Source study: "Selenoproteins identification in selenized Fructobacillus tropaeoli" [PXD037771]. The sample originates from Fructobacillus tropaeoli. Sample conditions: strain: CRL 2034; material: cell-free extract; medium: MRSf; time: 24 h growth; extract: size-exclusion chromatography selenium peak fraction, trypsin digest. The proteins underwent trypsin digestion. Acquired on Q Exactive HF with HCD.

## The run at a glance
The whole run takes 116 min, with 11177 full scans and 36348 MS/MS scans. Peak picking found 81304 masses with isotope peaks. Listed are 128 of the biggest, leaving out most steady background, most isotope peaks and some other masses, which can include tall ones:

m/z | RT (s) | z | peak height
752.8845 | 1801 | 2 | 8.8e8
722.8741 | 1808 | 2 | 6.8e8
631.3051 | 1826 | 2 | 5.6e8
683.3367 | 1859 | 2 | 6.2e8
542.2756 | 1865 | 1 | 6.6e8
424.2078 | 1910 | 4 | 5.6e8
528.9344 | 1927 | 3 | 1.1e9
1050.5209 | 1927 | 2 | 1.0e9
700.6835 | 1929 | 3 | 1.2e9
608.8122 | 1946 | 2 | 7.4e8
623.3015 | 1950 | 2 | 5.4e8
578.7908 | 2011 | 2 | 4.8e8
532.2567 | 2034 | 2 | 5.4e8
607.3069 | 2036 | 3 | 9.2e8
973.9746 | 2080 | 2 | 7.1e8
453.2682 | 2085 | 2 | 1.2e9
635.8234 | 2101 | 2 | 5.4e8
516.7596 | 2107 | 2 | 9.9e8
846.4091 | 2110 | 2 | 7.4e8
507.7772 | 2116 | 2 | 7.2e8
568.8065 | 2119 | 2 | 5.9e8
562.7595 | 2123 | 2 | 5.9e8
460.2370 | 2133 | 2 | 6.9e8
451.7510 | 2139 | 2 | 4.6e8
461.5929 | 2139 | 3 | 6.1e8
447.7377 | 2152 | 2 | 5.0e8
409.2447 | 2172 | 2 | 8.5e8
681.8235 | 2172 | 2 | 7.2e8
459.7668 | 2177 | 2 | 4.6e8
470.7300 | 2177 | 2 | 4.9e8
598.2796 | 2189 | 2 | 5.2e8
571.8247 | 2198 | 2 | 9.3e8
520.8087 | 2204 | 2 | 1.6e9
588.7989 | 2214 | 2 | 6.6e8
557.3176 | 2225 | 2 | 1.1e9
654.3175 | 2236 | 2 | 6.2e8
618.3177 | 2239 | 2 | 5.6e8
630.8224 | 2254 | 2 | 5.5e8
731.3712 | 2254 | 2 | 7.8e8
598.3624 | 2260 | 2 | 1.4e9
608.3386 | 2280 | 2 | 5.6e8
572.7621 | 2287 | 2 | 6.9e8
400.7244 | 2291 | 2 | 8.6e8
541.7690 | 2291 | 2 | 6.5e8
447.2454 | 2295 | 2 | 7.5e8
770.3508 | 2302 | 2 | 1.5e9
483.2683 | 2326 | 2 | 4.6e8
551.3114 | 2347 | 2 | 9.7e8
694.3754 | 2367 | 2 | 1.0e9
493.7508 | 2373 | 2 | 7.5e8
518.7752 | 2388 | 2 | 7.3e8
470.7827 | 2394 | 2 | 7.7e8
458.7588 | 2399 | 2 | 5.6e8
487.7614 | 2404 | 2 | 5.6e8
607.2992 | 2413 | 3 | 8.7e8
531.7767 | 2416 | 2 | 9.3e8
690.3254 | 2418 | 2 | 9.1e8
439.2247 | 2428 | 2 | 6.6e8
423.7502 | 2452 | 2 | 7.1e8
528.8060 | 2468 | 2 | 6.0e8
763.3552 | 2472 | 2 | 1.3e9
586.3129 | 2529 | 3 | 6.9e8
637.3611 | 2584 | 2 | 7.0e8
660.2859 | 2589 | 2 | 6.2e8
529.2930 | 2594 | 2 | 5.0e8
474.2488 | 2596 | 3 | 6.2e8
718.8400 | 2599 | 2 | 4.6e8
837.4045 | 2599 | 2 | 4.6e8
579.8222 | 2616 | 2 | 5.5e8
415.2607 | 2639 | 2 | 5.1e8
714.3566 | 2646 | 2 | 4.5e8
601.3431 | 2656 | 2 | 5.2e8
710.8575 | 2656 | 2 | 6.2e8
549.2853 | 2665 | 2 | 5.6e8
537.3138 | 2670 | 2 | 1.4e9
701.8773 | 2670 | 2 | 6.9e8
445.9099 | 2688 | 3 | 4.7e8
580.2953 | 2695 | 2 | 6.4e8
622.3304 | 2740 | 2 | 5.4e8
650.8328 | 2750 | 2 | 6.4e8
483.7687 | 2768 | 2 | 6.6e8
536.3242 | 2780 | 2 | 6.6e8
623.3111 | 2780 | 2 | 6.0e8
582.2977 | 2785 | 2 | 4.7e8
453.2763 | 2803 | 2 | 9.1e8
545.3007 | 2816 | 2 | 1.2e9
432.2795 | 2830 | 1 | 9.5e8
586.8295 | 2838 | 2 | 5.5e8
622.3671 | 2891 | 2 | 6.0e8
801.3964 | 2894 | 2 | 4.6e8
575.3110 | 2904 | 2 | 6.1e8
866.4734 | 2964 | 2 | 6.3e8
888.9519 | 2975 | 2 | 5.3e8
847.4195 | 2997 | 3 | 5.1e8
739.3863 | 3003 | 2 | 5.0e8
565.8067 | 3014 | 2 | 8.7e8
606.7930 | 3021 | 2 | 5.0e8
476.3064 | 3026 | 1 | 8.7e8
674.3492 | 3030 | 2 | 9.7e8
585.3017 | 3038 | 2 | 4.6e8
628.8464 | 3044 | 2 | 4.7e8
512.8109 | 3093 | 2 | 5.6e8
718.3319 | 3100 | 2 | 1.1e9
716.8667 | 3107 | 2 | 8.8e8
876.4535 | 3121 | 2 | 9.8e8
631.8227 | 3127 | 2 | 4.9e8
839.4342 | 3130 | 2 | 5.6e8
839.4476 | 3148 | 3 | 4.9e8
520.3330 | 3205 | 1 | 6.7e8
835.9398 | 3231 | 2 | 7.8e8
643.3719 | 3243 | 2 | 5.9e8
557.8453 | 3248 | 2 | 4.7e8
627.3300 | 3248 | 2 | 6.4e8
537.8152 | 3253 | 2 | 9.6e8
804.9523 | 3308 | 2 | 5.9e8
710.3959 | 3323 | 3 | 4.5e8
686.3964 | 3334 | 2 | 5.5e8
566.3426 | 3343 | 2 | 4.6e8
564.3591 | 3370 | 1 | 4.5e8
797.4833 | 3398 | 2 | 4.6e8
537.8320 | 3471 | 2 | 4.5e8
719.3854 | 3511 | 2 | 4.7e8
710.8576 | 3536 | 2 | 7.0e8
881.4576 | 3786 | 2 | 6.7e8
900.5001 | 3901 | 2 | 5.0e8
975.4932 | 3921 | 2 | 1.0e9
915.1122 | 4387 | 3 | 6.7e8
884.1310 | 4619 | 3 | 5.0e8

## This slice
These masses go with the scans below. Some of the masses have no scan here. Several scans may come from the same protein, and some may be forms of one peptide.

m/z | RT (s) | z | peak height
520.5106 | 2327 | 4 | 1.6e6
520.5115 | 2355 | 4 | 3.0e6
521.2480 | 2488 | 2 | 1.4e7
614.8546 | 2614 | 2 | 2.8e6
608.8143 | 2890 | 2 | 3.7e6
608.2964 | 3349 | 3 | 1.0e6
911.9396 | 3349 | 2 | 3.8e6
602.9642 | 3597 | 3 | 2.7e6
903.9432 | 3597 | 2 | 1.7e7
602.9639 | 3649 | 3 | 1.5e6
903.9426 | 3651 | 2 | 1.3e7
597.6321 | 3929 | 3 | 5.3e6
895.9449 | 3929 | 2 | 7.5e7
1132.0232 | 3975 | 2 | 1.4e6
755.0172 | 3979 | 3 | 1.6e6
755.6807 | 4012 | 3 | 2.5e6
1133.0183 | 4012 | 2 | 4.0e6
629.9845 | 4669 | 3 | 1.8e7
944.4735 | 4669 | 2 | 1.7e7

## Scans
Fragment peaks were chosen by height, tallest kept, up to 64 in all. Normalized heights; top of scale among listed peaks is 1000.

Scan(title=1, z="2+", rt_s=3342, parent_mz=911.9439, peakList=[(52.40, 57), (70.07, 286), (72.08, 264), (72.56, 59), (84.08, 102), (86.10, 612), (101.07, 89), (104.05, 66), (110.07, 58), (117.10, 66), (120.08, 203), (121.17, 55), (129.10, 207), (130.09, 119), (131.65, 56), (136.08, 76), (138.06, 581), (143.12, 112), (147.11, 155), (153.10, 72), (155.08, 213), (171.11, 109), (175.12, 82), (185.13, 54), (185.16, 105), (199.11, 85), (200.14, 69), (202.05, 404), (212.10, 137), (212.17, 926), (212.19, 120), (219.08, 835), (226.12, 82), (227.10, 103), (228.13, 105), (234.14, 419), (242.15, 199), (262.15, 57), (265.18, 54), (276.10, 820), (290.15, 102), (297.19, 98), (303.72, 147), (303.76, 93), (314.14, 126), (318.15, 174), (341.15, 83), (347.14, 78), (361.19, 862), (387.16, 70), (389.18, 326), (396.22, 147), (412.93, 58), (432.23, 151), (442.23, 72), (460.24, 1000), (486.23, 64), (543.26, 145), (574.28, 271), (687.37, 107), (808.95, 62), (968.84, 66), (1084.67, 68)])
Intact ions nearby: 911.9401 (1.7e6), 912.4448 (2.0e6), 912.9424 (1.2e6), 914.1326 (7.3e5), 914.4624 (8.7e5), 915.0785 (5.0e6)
Peak annotations: 460.24 = y4; 361.19 = a4; 219.08 = b2; 276.10 = b3; 86.10 = imm. L/I; 234.14 = y2; 389.18 = b4; 70.07 = imm. P; 574.28 = y5; 155.08 = b2-CH4SO; 129.10 = y1-H2O; 120.08 = imm. F; 242.15 = int(GIA); 318.15 = int(M[Oxidation]GI); 147.11 = y1; 396.22 = b5-CH4SO; 543.26 = b6-CH4SO; 212.10 = b3-CH4SO; 314.14 = int(PES); 130.09 = y1-NH3; 143.12 = int(GI-CO); 171.11 = int(GI); 687.37 = y6; 228.13 = int(IN); 227.10 = int(PE); 84.08 = imm. K-NH3; 199.11 = int(PE-CO); 341.15 = int(NPE); 442.23 = y4-H2O; 200.14 = int(IN-CO); 104.05 = imm. M; 185.13 = int(IA)
Putative peptide: AM[Oxidation]GIAM[Oxidation]FGPIDINPESK - 99%

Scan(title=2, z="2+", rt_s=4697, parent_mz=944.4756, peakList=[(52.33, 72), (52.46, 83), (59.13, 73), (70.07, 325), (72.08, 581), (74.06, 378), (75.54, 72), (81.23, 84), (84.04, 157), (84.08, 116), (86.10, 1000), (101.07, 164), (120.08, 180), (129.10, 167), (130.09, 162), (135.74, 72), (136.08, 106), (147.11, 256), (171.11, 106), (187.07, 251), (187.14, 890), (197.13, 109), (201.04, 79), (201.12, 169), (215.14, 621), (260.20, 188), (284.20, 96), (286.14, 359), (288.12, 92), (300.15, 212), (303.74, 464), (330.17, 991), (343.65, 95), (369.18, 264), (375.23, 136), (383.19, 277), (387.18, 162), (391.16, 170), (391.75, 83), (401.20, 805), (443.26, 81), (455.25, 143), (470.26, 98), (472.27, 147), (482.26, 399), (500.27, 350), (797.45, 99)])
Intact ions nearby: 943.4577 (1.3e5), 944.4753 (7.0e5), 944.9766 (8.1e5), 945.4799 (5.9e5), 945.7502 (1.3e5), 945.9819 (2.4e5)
Peak annotations: 86.10 = imm. L/I; 330.17 = b3; 187.14 = a2; 401.20 = b4; 215.14 = b2; 72.08 = imm. V; 482.26 = b5-H2O; 74.06 = a1; 286.14 = int(DAV); 500.27 = b5; 383.19 = b4-H2O; 147.11 = y1; 187.07 = int(DA); 300.15 = int(LDA); 260.20 = y2; 120.08 = imm. F; 129.10 = y1-H2O; 101.07 = imm. Q; 130.09 = y1-NH3; 84.04 = imm. E-H2O; 472.27 = a5; 375.23 = y3; 84.08 = imm. K-NH3; 197.13 = b2-H2O; 171.11 = int(AV); 136.08 = imm. Y; 284.20 = int(AVI)
Putative peptide: TLDAVIAYFDQFEDIK - 90%

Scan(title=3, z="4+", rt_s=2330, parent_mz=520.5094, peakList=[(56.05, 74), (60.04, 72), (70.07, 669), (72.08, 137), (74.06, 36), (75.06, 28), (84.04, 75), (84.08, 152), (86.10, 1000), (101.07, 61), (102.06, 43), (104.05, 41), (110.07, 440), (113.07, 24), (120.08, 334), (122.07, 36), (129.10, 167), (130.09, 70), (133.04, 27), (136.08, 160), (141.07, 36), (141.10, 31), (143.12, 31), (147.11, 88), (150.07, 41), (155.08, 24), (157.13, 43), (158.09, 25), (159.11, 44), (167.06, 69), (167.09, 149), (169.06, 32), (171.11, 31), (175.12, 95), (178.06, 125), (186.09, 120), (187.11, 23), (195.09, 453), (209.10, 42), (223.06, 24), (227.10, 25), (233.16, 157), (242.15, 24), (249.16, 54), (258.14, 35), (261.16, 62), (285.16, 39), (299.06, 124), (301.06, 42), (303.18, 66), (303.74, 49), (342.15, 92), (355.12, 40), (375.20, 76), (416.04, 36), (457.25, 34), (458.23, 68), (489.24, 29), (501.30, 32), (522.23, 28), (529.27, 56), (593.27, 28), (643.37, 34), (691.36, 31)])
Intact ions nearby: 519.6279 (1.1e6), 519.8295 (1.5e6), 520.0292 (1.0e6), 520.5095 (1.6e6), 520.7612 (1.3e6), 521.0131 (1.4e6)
Peak annotations: 86.10 = imm. L/I; 70.07 = imm. P; 195.09 = b2; 110.07 = imm. H; 120.08 = imm. F; 129.10 = y1-H2O; 136.08 = imm. Y; 233.16 = int(FL-CO); 84.08 = imm. K-NH3; 167.09 = a2; 342.15 = b3; 147.11 = y1; 84.04 = imm. E-H2O; 130.09 = y1-NH3; 261.16 = int(FL); 101.07 = imm. Q; 102.06 = imm. E; 104.05 = imm. M; 74.06 = y1²⁺; 258.14 = y2-NH3; 457.25 = y8²⁺; 227.10 = int(PE); 242.15 = int(IQ)
Putative peptide: GHFLAGYGHPEAGHIM[Oxidation]IQK - 60%

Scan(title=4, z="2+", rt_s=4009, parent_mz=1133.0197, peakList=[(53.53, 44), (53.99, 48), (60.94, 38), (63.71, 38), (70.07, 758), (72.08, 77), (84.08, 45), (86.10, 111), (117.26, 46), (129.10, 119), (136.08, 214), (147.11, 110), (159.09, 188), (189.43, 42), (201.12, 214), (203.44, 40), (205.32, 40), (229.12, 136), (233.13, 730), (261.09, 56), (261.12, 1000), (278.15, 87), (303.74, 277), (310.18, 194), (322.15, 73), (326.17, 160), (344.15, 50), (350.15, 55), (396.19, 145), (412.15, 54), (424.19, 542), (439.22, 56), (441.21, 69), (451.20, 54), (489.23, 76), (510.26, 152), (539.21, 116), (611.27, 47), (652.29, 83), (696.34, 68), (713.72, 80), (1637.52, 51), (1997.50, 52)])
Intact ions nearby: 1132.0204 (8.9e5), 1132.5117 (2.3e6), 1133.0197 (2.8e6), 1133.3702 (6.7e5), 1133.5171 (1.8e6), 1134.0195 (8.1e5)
Peak annotations: 70.07 = imm. P; 424.19 = int(PYY); 136.08 = imm. Y; 201.12 = a2; 310.18 = y2; 159.09 = imm. W; 326.17 = b3; 510.26 = y4; 229.12 = b2; 129.10 = y1-H2O; 86.10 = imm. L/I; 147.11 = y1; 652.29 = b5; 72.08 = imm. V; 489.23 = b4; 696.34 = y5; 439.22 = y3; 84.08 = imm. K-NH3
Putative peptide: DIPYYWTTDVN[Deamidated]GAAWAEYK selected as M+1 - 55% / DIPYYWTTDVNGAAWAEYK selected as M+2 - 35%
Deamidation and a 13C precursor both add about 1 Da.

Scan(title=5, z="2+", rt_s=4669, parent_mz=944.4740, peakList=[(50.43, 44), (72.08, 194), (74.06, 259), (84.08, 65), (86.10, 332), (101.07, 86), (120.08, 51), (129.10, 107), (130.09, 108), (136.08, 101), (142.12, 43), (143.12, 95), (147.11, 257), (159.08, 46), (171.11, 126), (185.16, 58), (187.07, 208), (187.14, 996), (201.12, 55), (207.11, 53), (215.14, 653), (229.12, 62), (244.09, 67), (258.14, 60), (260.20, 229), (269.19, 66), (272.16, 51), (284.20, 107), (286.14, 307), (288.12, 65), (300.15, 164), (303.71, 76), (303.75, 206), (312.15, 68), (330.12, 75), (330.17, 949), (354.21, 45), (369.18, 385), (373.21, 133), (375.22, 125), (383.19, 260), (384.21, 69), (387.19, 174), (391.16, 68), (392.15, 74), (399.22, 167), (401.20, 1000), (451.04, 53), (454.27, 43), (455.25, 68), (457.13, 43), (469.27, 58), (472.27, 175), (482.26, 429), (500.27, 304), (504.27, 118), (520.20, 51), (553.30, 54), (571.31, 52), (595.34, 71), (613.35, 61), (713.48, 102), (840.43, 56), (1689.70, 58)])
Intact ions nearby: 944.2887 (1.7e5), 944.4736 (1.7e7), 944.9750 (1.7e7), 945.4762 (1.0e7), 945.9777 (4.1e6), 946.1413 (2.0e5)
The same precursor as scan 2 and at about the same time. The peaks in common include that scan's b2, b3, b4, b5, y1, y2 and y3.
Peak annotations: 401.20 = b4; 187.14 = a2; 330.17 = b3; 215.14 = b2; 482.26 = b5-H2O; 86.10 = imm. L/I; 286.14 = int(DAV); 500.27 = b5; 383.19 = b4-H2O; 74.06 = a1; 147.11 = y1; 260.20 = y2; 187.07 = int(DA); 72.08 = imm. V; 472.27 = a5; 399.22 = int(LDAV); 300.15 = int(LDA); 373.21 = a4; 171.11 = int(AV); 375.22 = y3; 504.27 = y4; 130.09 = y1-NH3; 129.10 = y1-H2O; 284.20 = int(AVI); 136.08 = imm. Y; 143.12 = int(AV-CO); 101.07 = imm. Q; 392.15 = int(FED); 595.34 = b6-H2O; 312.15 = b3-H2O; 391.16 = int(FDQ); 244.09 = int(DQ); 84.08 = imm. K-NH3; 229.12 = int(LD); 613.35 = b6; 201.12 = int(LD-CO); 120.08 = imm. F; 520.20 = int(DQFE); 159.08 = int(DA-CO)
Putative peptide: TLDAVIAYFDQFEDIK - 99%

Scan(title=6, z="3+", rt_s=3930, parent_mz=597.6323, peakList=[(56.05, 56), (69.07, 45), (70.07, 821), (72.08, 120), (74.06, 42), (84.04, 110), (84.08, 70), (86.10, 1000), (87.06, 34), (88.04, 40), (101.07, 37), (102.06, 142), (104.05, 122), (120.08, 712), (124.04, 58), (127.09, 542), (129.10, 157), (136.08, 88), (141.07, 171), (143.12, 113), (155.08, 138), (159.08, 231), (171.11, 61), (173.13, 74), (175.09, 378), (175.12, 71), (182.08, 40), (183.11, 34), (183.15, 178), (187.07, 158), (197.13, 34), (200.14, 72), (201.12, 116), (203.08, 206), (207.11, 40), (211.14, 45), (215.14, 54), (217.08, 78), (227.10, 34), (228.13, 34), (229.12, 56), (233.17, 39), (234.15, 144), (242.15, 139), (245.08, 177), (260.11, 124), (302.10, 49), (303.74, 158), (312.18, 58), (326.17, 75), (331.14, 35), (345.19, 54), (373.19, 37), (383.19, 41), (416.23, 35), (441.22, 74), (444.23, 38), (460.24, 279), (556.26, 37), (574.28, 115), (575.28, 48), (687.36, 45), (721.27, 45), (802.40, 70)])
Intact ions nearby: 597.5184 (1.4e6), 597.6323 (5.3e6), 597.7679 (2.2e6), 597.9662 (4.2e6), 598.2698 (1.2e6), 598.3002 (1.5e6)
Relative to scan 1, the neutral mass is about 32.00 Da lighter. Recurring here: that scan's y2, y4, y5 and y6.
Peak annotations: 86.10 = imm. L/I; 70.07 = imm. P; 120.08 = imm. F; 127.09 = int(GP-CO); 175.09 = a2; 460.24 = y4; 203.08 = b2; 183.15 = int(PI-CO); 129.10 = y1-H2O; 234.15 = y2; 102.06 = imm. E; 242.15 = int(GIA); 155.08 = int(GP); 260.11 = b3; 104.05 = imm. M; 201.12 = int(ID-CO); 574.28 = y5; 143.12 = int(GI-CO); 84.04 = imm. E-H2O; 217.08 = int(ES); 326.17 = int(PID); 200.14 = int(IN-CO); 802.40 = y7; 84.08 = imm. K-NH3; 171.11 = int(GI); 229.12 = int(ID); 345.19 = a4; 575.28 = b6; 687.36 = y6; 211.14 = int(PI); 74.06 = y1²⁺; 383.19 = int(GPID); 88.04 = imm. D; 444.23 = b5; 373.19 = b4; 416.23 = a5; 227.10 = int(PE); 87.06 = imm. N; 228.13 = int(IN)
Putative peptide: AMGIAMFGPIDINPESK - 99%

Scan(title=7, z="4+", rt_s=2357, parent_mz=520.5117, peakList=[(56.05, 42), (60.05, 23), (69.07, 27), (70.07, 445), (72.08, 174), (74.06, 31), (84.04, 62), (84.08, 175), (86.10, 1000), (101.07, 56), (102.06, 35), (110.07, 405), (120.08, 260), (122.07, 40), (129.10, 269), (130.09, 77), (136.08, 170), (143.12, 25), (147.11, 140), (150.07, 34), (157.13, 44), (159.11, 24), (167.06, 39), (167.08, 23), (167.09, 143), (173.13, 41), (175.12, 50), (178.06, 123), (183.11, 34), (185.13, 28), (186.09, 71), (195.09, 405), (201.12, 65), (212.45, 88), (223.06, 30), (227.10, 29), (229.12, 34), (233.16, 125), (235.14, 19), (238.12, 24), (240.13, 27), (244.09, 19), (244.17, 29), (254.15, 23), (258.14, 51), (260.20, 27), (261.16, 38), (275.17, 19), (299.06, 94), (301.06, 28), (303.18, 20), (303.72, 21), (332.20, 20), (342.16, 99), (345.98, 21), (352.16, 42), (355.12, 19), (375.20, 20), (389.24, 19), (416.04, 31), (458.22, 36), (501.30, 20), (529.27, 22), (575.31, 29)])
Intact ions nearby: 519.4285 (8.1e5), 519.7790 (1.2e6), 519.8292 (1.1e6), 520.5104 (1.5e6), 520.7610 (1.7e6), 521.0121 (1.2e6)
Peak annotations: 86.10 = imm. L/I; 70.07 = imm. P; 110.07 = imm. H; 195.09 = b2; 129.10 = y1-H2O; 120.08 = imm. F; 84.08 = imm. K-NH3; 136.08 = imm. Y; 167.09 = a2; 147.11 = y1; 233.16 = int(FL-CO); 342.16 = b3; 130.09 = y1-NH3; 84.04 = imm. E-H2O; 101.07 = imm. Q; 258.14 = y2-NH3; 157.13 = int(LA-CO); 261.16 = int(FL); 102.06 = imm. E; 74.06 = y1²⁺; 227.10 = int(PE); 185.13 = int(LA); 332.20 = int(FLA); 275.17 = y2
Putative peptide: GHFLAGYGHPEAGHIM[Oxidation]IQK - 60%

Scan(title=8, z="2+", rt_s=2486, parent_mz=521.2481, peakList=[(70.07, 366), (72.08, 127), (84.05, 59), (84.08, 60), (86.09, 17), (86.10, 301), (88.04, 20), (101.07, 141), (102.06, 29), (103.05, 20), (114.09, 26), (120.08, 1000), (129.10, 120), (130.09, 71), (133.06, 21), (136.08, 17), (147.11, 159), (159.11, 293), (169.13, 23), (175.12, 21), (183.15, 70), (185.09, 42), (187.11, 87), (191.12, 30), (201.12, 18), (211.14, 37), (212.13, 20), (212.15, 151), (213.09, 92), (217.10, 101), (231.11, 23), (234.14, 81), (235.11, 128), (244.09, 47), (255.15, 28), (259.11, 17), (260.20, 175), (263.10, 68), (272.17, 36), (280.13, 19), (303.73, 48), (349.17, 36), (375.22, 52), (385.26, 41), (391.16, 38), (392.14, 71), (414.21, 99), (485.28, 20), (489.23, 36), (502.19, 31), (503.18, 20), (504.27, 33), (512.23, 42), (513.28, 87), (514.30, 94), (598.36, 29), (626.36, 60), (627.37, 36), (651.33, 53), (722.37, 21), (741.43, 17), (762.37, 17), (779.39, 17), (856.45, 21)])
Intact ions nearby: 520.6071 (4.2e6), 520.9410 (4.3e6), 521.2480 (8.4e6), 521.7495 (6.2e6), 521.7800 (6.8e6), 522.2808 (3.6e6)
Compared with scan 5, this peptide measures about 846.45 Da lighter. The peaks in common include that scan's y1, y2, y3 and y4.
Peak annotations: 120.08 = imm. F; 86.10 = imm. L/I; 260.20 = y2; 147.11 = y1; 101.07 = imm. Q; 235.11 = a2; 129.10 = y1-H2O; 392.14 = int(FED); 130.09 = y1-NH3; 263.10 = b2; 84.08 = imm. K-NH3; 84.05 = imm. E-H2O; 651.33 = y5; 375.22 = y3; 244.09 = int(DQ); 391.16 = b3; 504.27 = y4; 102.06 = imm. E; 88.04 = imm. D; 779.39 = y6; 762.37 = y6-NH3
Putative peptide: FDQFEDIK - 99%

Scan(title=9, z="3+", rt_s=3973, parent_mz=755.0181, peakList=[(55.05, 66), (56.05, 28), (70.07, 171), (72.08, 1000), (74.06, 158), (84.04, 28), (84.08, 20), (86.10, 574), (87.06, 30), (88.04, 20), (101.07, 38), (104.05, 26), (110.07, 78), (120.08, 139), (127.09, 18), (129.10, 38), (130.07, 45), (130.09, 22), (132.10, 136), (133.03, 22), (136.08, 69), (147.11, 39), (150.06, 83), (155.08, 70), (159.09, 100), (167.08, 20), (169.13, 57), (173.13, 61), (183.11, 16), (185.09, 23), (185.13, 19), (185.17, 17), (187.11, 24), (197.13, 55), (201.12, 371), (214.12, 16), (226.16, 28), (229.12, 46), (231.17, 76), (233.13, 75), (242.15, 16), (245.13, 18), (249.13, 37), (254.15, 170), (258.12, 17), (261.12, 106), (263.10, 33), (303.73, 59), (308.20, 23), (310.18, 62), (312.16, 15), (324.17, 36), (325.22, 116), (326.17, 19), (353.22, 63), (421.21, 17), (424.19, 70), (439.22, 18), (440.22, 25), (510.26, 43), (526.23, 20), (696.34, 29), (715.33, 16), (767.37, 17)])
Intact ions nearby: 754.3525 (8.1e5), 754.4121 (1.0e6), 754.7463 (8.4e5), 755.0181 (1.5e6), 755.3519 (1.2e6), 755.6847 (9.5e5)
Peak annotations: 72.08 = imm. V; 86.10 = imm. L/I; 201.12 = a2; 70.07 = imm. P; 74.06 = y1²⁺; 261.12 = int(PY); 159.09 = imm. W; 233.13 = int(PY-CO); 424.19 = int(PYY); 136.08 = imm. Y; 310.18 = y2; 229.12 = b2; 510.26 = y4; 147.11 = y1; 129.10 = y1-H2O; 87.06 = imm. N; 696.34 = y5; 84.04 = imm. E-H2O; 130.09 = y1-NH3; 88.04 = a1; 84.08 = imm. K-NH3; 326.17 = b3; 439.22 = y3; 258.12 = int(AW); 767.37 = y6; 421.21 = y3-H2O; 214.12 = int(VN)
Putative peptide: DIPYYWTTDVNGAAWAEYK - 90%

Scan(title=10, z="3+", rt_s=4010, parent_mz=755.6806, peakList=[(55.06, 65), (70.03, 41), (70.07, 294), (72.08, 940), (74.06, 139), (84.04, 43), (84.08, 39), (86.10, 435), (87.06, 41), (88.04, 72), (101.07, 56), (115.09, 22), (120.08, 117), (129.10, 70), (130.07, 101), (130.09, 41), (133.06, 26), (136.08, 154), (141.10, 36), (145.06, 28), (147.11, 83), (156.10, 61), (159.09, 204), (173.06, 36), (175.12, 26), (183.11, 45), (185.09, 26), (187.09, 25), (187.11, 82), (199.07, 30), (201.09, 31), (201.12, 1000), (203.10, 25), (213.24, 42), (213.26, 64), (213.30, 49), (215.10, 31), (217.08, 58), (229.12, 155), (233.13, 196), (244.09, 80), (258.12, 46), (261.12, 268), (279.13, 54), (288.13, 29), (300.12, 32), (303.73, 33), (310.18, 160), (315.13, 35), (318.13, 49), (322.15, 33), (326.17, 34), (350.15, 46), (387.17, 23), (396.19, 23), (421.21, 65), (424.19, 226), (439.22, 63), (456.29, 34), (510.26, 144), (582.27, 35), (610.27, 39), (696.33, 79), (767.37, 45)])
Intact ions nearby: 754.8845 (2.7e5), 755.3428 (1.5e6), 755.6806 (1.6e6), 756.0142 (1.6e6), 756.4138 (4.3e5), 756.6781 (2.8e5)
Peak annotations: 201.12 = a2; 72.08 = imm. V; 86.10 = imm. L/I; 70.07 = imm. P; 261.12 = int(PY); 424.19 = int(PYY); 159.09 = imm. W; 233.13 = int(PY-CO); 310.18 = y2; 229.12 = b2; 136.08 = imm. Y; 510.26 = y4; 74.06 = y1²⁺; 147.11 = y1; 187.11 = int(DV-CO); 244.09 = int(N[Deamidated]GA); 696.33 = y5; 88.04 = a1; 129.10 = y1-H2O; 421.21 = y3-H2O; 439.22 = y3; 217.08 = int(TD); 318.13 = int(TTD); 350.15 = int(YW); 258.12 = int(AW); 767.37 = y6; 84.04 = imm. E-H2O; 130.09 = y1-NH3; 610.27 = int(PYYW); 84.08 = imm. K-NH3; 173.06 = int(N[Deamidated]G); 315.13 = int(N[Deamidated]GAA); 326.17 = b3; 322.15 = int(YW-CO); 300.12 = int(TTD-H2O); 215.10 = int(DV); 201.09 = int(AE); 199.07 = int(TD-H2O); 288.13 = int(WT); 145.06 = int(N[Deamidated]G-CO); 185.09 = int(TT-H2O); 203.10 = int(TT); 387.17 = int(WAE)
Putative peptide: DIPYYWTTDVN[Deamidated]GAAWAEYK selected as M+1 - 85%

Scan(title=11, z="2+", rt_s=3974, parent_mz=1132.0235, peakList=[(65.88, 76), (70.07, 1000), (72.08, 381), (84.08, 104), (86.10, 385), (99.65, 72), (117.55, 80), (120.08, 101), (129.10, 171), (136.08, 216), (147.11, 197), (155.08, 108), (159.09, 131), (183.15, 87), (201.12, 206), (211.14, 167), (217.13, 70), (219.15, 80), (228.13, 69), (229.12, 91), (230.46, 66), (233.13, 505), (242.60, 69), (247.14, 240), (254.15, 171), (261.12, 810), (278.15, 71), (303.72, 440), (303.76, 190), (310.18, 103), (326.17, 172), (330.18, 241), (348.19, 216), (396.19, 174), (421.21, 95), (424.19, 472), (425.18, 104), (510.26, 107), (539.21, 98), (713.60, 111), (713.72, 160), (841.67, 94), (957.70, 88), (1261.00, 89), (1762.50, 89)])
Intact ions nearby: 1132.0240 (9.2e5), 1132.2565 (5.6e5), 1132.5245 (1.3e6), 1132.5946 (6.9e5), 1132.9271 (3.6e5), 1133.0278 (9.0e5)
Same neutral mass as scan 9, in a different charge state and at about the same time. The peaks in common include scan 9's b2, b3, y1, y2 and y4.
Peak annotations: 70.07 = imm. P; 424.19 = int(PYY); 86.10 = imm. L/I; 72.08 = imm. V; 136.08 = imm. Y; 201.12 = a2; 147.11 = y1; 326.17 = b3; 129.10 = y1-H2O; 159.09 = imm. W; 510.26 = y4; 84.08 = imm. K-NH3; 310.18 = y2; 421.21 = y3-H2O; 229.12 = b2
Putative peptide: DIPYYWTTDVNGAAWAEYK - 90%

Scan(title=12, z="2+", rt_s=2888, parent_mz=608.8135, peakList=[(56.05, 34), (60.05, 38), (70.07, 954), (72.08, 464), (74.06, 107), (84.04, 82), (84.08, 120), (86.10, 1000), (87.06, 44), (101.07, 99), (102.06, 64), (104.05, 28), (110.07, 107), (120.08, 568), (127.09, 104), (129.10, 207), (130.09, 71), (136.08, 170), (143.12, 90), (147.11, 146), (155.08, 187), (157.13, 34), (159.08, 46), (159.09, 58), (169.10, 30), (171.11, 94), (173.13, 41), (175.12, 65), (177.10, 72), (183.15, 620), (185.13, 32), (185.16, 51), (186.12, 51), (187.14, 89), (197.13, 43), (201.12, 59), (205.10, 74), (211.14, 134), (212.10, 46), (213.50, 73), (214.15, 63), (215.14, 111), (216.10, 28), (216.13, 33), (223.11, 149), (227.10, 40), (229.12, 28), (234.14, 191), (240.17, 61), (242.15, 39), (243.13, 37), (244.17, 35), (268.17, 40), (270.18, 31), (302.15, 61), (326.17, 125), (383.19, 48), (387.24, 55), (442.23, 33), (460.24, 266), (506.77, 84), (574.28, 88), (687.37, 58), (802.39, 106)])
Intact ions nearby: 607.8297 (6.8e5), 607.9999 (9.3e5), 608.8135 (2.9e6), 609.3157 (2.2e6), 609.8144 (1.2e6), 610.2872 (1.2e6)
Relative to scan 6, this peptide measures about 574.26 Da lighter. The peaks in common include scan 6's y2, y4, y5, y6 and y7.
Peak annotations: 86.10 = imm. L/I; 70.07 = imm. P; 183.15 = int(PI-CO); 120.08 = imm. F; 460.24 = y4; 129.10 = y1-H2O; 234.14 = y2; 155.08 = int(GP); 147.11 = y1; 211.14 = int(PI); 326.17 = int(PID); 84.08 = imm. K-NH3; 802.39 = y7; 127.09 = int(GP-CO); 574.28 = y5; 506.77 = y9²⁺; 84.04 = imm. E-H2O; 205.10 = b2; 177.10 = a2; 130.09 = y1-NH3; 102.06 = imm. E; 302.15 = b3; 687.37 = y6; 383.19 = int(GPID); 212.10 = int(NP); 87.06 = imm. N; 227.10 = int(PE); 268.17 = int(GPI); 60.05 = imm. S; 216.13 = y2-H2O; 442.23 = y4-H2O
Putative peptide: FGPIDINPESK - 99%

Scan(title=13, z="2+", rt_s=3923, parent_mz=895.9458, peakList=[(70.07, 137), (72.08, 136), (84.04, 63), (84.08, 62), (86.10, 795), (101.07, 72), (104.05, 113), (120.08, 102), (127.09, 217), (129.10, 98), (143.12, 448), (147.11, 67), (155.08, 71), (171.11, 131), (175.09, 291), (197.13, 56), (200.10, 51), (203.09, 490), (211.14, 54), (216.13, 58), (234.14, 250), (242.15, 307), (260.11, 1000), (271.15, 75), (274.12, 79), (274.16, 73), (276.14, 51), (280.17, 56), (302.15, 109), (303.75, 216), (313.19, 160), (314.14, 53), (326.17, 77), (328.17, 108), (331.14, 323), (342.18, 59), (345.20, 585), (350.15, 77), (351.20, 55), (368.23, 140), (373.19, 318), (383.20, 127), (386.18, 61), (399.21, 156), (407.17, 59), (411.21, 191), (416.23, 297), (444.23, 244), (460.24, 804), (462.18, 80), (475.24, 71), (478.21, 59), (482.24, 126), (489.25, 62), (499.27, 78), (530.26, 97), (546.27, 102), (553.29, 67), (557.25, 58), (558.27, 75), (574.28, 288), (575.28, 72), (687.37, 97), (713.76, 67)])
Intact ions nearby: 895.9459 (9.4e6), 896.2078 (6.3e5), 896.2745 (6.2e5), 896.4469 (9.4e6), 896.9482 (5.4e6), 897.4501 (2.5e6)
Same neutral mass as scan 6, at another charge and at about the same time. The peaks in common include that scan's b2, b3, b4, b5, y2, y4, y5 and y6.
Peak annotations: 260.11 = b3; 460.24 = y4; 86.10 = imm. L/I; 345.20 = a4; 203.09 = b2; 143.12 = int(GI-CO); 373.19 = b4; 242.15 = int(GIA); 416.23 = a5; 175.09 = a2; 574.28 = y5; 234.14 = y2; 444.23 = b5; 127.09 = int(GP-CO); 70.07 = imm. P; 171.11 = int(GI); 383.20 = int(GPID); 104.05 = imm. M; 302.15 = int(MGI); 120.08 = imm. F; 129.10 = y1-H2O; 687.37 = y6; 350.15 = int(AMF); 326.17 = int(PID); 155.08 = int(GP); 147.11 = y1; 84.04 = imm. E-H2O; 84.08 = imm. K-NH3; 407.17 = int(AMFG); 557.25 = b6-H2O; 216.13 = y2-H2O; 211.14 = int(PI); 314.14 = int(PES)
Putative peptide: AMGIAMFGPIDINPESK - 99%

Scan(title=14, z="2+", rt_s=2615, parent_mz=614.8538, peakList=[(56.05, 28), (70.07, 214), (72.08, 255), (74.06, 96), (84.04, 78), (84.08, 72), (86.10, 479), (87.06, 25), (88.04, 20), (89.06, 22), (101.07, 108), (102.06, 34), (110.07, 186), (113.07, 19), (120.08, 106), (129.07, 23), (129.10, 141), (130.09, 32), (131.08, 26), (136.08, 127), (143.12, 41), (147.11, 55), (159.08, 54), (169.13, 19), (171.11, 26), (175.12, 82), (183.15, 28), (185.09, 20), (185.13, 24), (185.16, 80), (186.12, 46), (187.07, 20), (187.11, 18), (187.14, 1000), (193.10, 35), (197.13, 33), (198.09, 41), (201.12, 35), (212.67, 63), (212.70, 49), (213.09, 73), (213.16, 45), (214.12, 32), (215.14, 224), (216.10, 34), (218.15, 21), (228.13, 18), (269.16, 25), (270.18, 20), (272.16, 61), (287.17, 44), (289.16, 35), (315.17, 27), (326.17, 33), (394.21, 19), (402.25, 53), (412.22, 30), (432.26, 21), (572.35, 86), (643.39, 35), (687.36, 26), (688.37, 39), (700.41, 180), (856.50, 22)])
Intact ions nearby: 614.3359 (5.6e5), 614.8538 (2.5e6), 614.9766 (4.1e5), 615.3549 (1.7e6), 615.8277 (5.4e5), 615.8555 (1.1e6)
Peak annotations: 187.14 = a2; 86.10 = imm. L/I; 72.08 = imm. V; 215.14 = b2; 700.41 = y7; 101.07 = int(GA-CO); 74.06 = a1; 572.35 = y5; 175.12 = y1; 272.16 = b3; 159.08 = int(GT); 402.25 = y3; 198.09 = int(GTG-H2O); 143.12 = int(IG-CO); 289.16 = y2; 643.39 = y6; 216.10 = int(GTG); 197.13 = b2-H2O; 214.12 = int(GVG); 412.22 = b5-H2O; 315.17 = int(GTGV); 131.08 = int(GT-CO); 171.11 = int(IG); 87.06 = imm. N; 129.07 = int(GA); 856.50 = y9; 228.13 = int(IN)
Putative peptide: TIGTGVGAGIINR - 99%

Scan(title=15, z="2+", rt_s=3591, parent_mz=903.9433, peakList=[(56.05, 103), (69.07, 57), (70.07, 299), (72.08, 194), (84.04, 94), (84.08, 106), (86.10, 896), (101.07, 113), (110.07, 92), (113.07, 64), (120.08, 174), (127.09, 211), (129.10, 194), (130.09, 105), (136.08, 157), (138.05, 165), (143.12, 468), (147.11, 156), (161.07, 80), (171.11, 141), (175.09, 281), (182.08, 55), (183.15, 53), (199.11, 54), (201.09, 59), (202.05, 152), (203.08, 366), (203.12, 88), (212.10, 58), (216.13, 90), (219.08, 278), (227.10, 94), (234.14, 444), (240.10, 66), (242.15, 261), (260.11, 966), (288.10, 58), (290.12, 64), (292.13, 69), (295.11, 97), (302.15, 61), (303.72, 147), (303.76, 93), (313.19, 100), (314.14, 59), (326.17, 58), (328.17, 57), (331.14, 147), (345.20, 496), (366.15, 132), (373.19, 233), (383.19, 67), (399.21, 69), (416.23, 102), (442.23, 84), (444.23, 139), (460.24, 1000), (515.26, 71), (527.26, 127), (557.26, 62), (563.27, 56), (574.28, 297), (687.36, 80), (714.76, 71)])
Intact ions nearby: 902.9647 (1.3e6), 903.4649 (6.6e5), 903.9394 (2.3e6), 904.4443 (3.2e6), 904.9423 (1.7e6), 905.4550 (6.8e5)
Against scan 1, the neutral mass is about 16.00 Da lighter. Shared peaks include scan 1's y1, y2, y4, y5 and y6. Shifted by that mass: scan 1's b2 to 203.08, b3 to 260.11, b4 to 373.19.
Peak annotations: 460.24 = y4; 260.11 = b3; 86.10 = imm. L/I; 345.20 = a4; 143.12 = int(GI-CO); 234.14 = y2; 203.08 = b2; 70.07 = imm. P; 574.28 = y5; 175.09 = a2; 219.08 = int(AM[Oxidation]); 242.15 = int(GIA); 373.19 = b4; 129.10 = y1-H2O; 120.08 = imm. F; 147.11 = y1; 171.11 = int(GI); 444.23 = b5; 366.15 = int(AM[Oxidation]F); 527.26 = b6-CH4SO; 84.08 = imm. K-NH3; 130.09 = y1-NH3; 416.23 = a5; 295.11 = int(M[Oxidation]F); 84.04 = imm. E-H2O; 227.10 = int(PE); 216.13 = y2-H2O; 442.23 = y4-H2O; 687.36 = y6; 383.19 = int(GPID); 557.26 = y5-NH3; 302.15 = int(MGI); 314.14 = int(PES); 212.10 = int(NP); 199.11 = int(PE-CO)
Putative peptide: AMGIAM[Oxidation]FGPIDINPESK - 99%

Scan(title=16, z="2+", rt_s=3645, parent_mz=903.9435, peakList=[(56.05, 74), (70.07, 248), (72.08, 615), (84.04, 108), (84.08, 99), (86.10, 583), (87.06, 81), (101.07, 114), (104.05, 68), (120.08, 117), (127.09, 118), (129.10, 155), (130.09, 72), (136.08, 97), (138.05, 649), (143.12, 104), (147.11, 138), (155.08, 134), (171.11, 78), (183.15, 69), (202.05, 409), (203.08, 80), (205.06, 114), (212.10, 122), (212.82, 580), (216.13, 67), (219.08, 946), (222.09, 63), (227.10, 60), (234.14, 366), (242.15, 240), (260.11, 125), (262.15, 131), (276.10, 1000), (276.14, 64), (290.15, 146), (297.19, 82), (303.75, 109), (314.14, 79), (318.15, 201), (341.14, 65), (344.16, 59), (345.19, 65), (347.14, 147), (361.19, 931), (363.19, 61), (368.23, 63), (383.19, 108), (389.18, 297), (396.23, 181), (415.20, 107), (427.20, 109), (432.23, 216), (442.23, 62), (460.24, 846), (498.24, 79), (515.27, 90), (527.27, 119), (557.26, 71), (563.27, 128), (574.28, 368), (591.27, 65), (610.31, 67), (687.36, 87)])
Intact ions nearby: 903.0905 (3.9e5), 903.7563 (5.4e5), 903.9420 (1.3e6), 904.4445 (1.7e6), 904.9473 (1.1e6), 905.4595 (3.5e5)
The same precursor as scan 15. A modification may sit on another residue here, which would move the fragments between the two sites. Shared peaks include scan 15's y1, y2, y4, y5 and y6.
Peak annotations: 276.10 = b3; 219.08 = b2; 361.19 = a4; 460.24 = y4; 86.10 = imm. L/I; 574.28 = y5; 234.14 = y2; 389.18 = b4; 70.07 = imm. P; 242.15 = int(GIA); 318.15 = int(M[Oxidation]GI); 396.23 = b5-CH4SO; 129.10 = y1-H2O; 147.11 = y1; 155.08 = b2-CH4SO; 563.27 = a6; 212.10 = b3-CH4SO; 527.27 = b6-CH4SO; 120.08 = imm. F; 205.06 = int(M[Oxidation]G); 383.19 = int(GPID); 84.04 = imm. E-H2O; 143.12 = int(GI-CO); 84.08 = imm. K-NH3; 687.36 = y6; 87.06 = imm. N; 203.08 = int(AM); 314.14 = int(PES); 171.11 = int(GI); 130.09 = y1-NH3; 557.26 = y5-NH3; 104.05 = imm. M; 216.13 = y2-H2O; 591.27 = b6; 341.14 = int(NPE); 442.23 = y4-H2O; 363.19 = y3; 227.10 = int(PE)
Putative peptide: AM[Oxidation]GIAMFGPIDINPESK - 95%

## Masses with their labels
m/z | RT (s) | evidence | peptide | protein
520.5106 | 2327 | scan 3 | GHFLAGYGHPEAGHIM[Oxidation]IQK (uncertain) | Fructokinase (A0A3F3H2T3), if the peptide is right
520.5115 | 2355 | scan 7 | GHFLAGYGHPEAGHIM[Oxidation]IQK (uncertain) | Fructokinase (A0A3F3H2T3), if the peptide is right
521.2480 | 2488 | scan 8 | FDQFEDIK | Fructokinase (A0A3F3H2T3)
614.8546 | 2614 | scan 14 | TIGTGVGAGIINR | Fructokinase (A0A3F3H2T3)
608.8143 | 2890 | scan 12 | FGPIDINPESK | Fructokinase (A0A3F3H2T3)
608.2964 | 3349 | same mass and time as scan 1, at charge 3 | AM[Oxidation]GIAM[Oxidation]FGPIDINPESK | Fructokinase (A0A3F3H2T3)
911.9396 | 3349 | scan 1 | AM[Oxidation]GIAM[Oxidation]FGPIDINPESK | Fructokinase (A0A3F3H2T3)
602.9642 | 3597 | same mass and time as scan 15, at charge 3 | AMGIAM[Oxidation]FGPIDINPESK | Fructokinase (A0A3F3H2T3)
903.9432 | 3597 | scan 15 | AMGIAM[Oxidation]FGPIDINPESK | Fructokinase (A0A3F3H2T3)
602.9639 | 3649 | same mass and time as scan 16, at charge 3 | AM[Oxidation]GIAMFGPIDINPESK | Fructokinase (A0A3F3H2T3)
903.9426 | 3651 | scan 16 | AM[Oxidation]GIAMFGPIDINPESK | Fructokinase (A0A3F3H2T3)
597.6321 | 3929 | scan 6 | AMGIAMFGPIDINPESK | Fructokinase (A0A3F3H2T3)
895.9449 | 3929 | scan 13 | AMGIAMFGPIDINPESK | Fructokinase (A0A3F3H2T3)
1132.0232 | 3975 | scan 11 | DIPYYWTTDVNGAAWAEYK | Fructokinase (A0A3F3H2T3)
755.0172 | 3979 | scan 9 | DIPYYWTTDVNGAAWAEYK | Fructokinase (A0A3F3H2T3)
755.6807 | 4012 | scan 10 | DIPYYWTTDVN[Deamidated]GAAWAEYK selected as M+1 | Fructokinase (A0A3F3H2T3)
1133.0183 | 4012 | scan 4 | DIPYYWTTDVN[Deamidated]GAAWAEYK selected as M+1 (uncertain) | Fructokinase (A0A3F3H2T3)
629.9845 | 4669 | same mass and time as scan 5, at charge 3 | TLDAVIAYFDQFEDIK | Fructokinase (A0A3F3H2T3)
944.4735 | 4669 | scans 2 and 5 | TLDAVIAYFDQFEDIK | Fructokinase (A0A3F3H2T3)

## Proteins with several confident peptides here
- Scans 1, 2, 4, 5, 6, 8, 9, 10, 11, 12, 13, 14, 15 and 16: 6 peptides of Fructokinase (FTRO_0070900, A0A3F3H2T3). These scans cover residues 39-71, 98-116 and 130-142 of its 292 residues. Scans 3 and 7 may belong here too.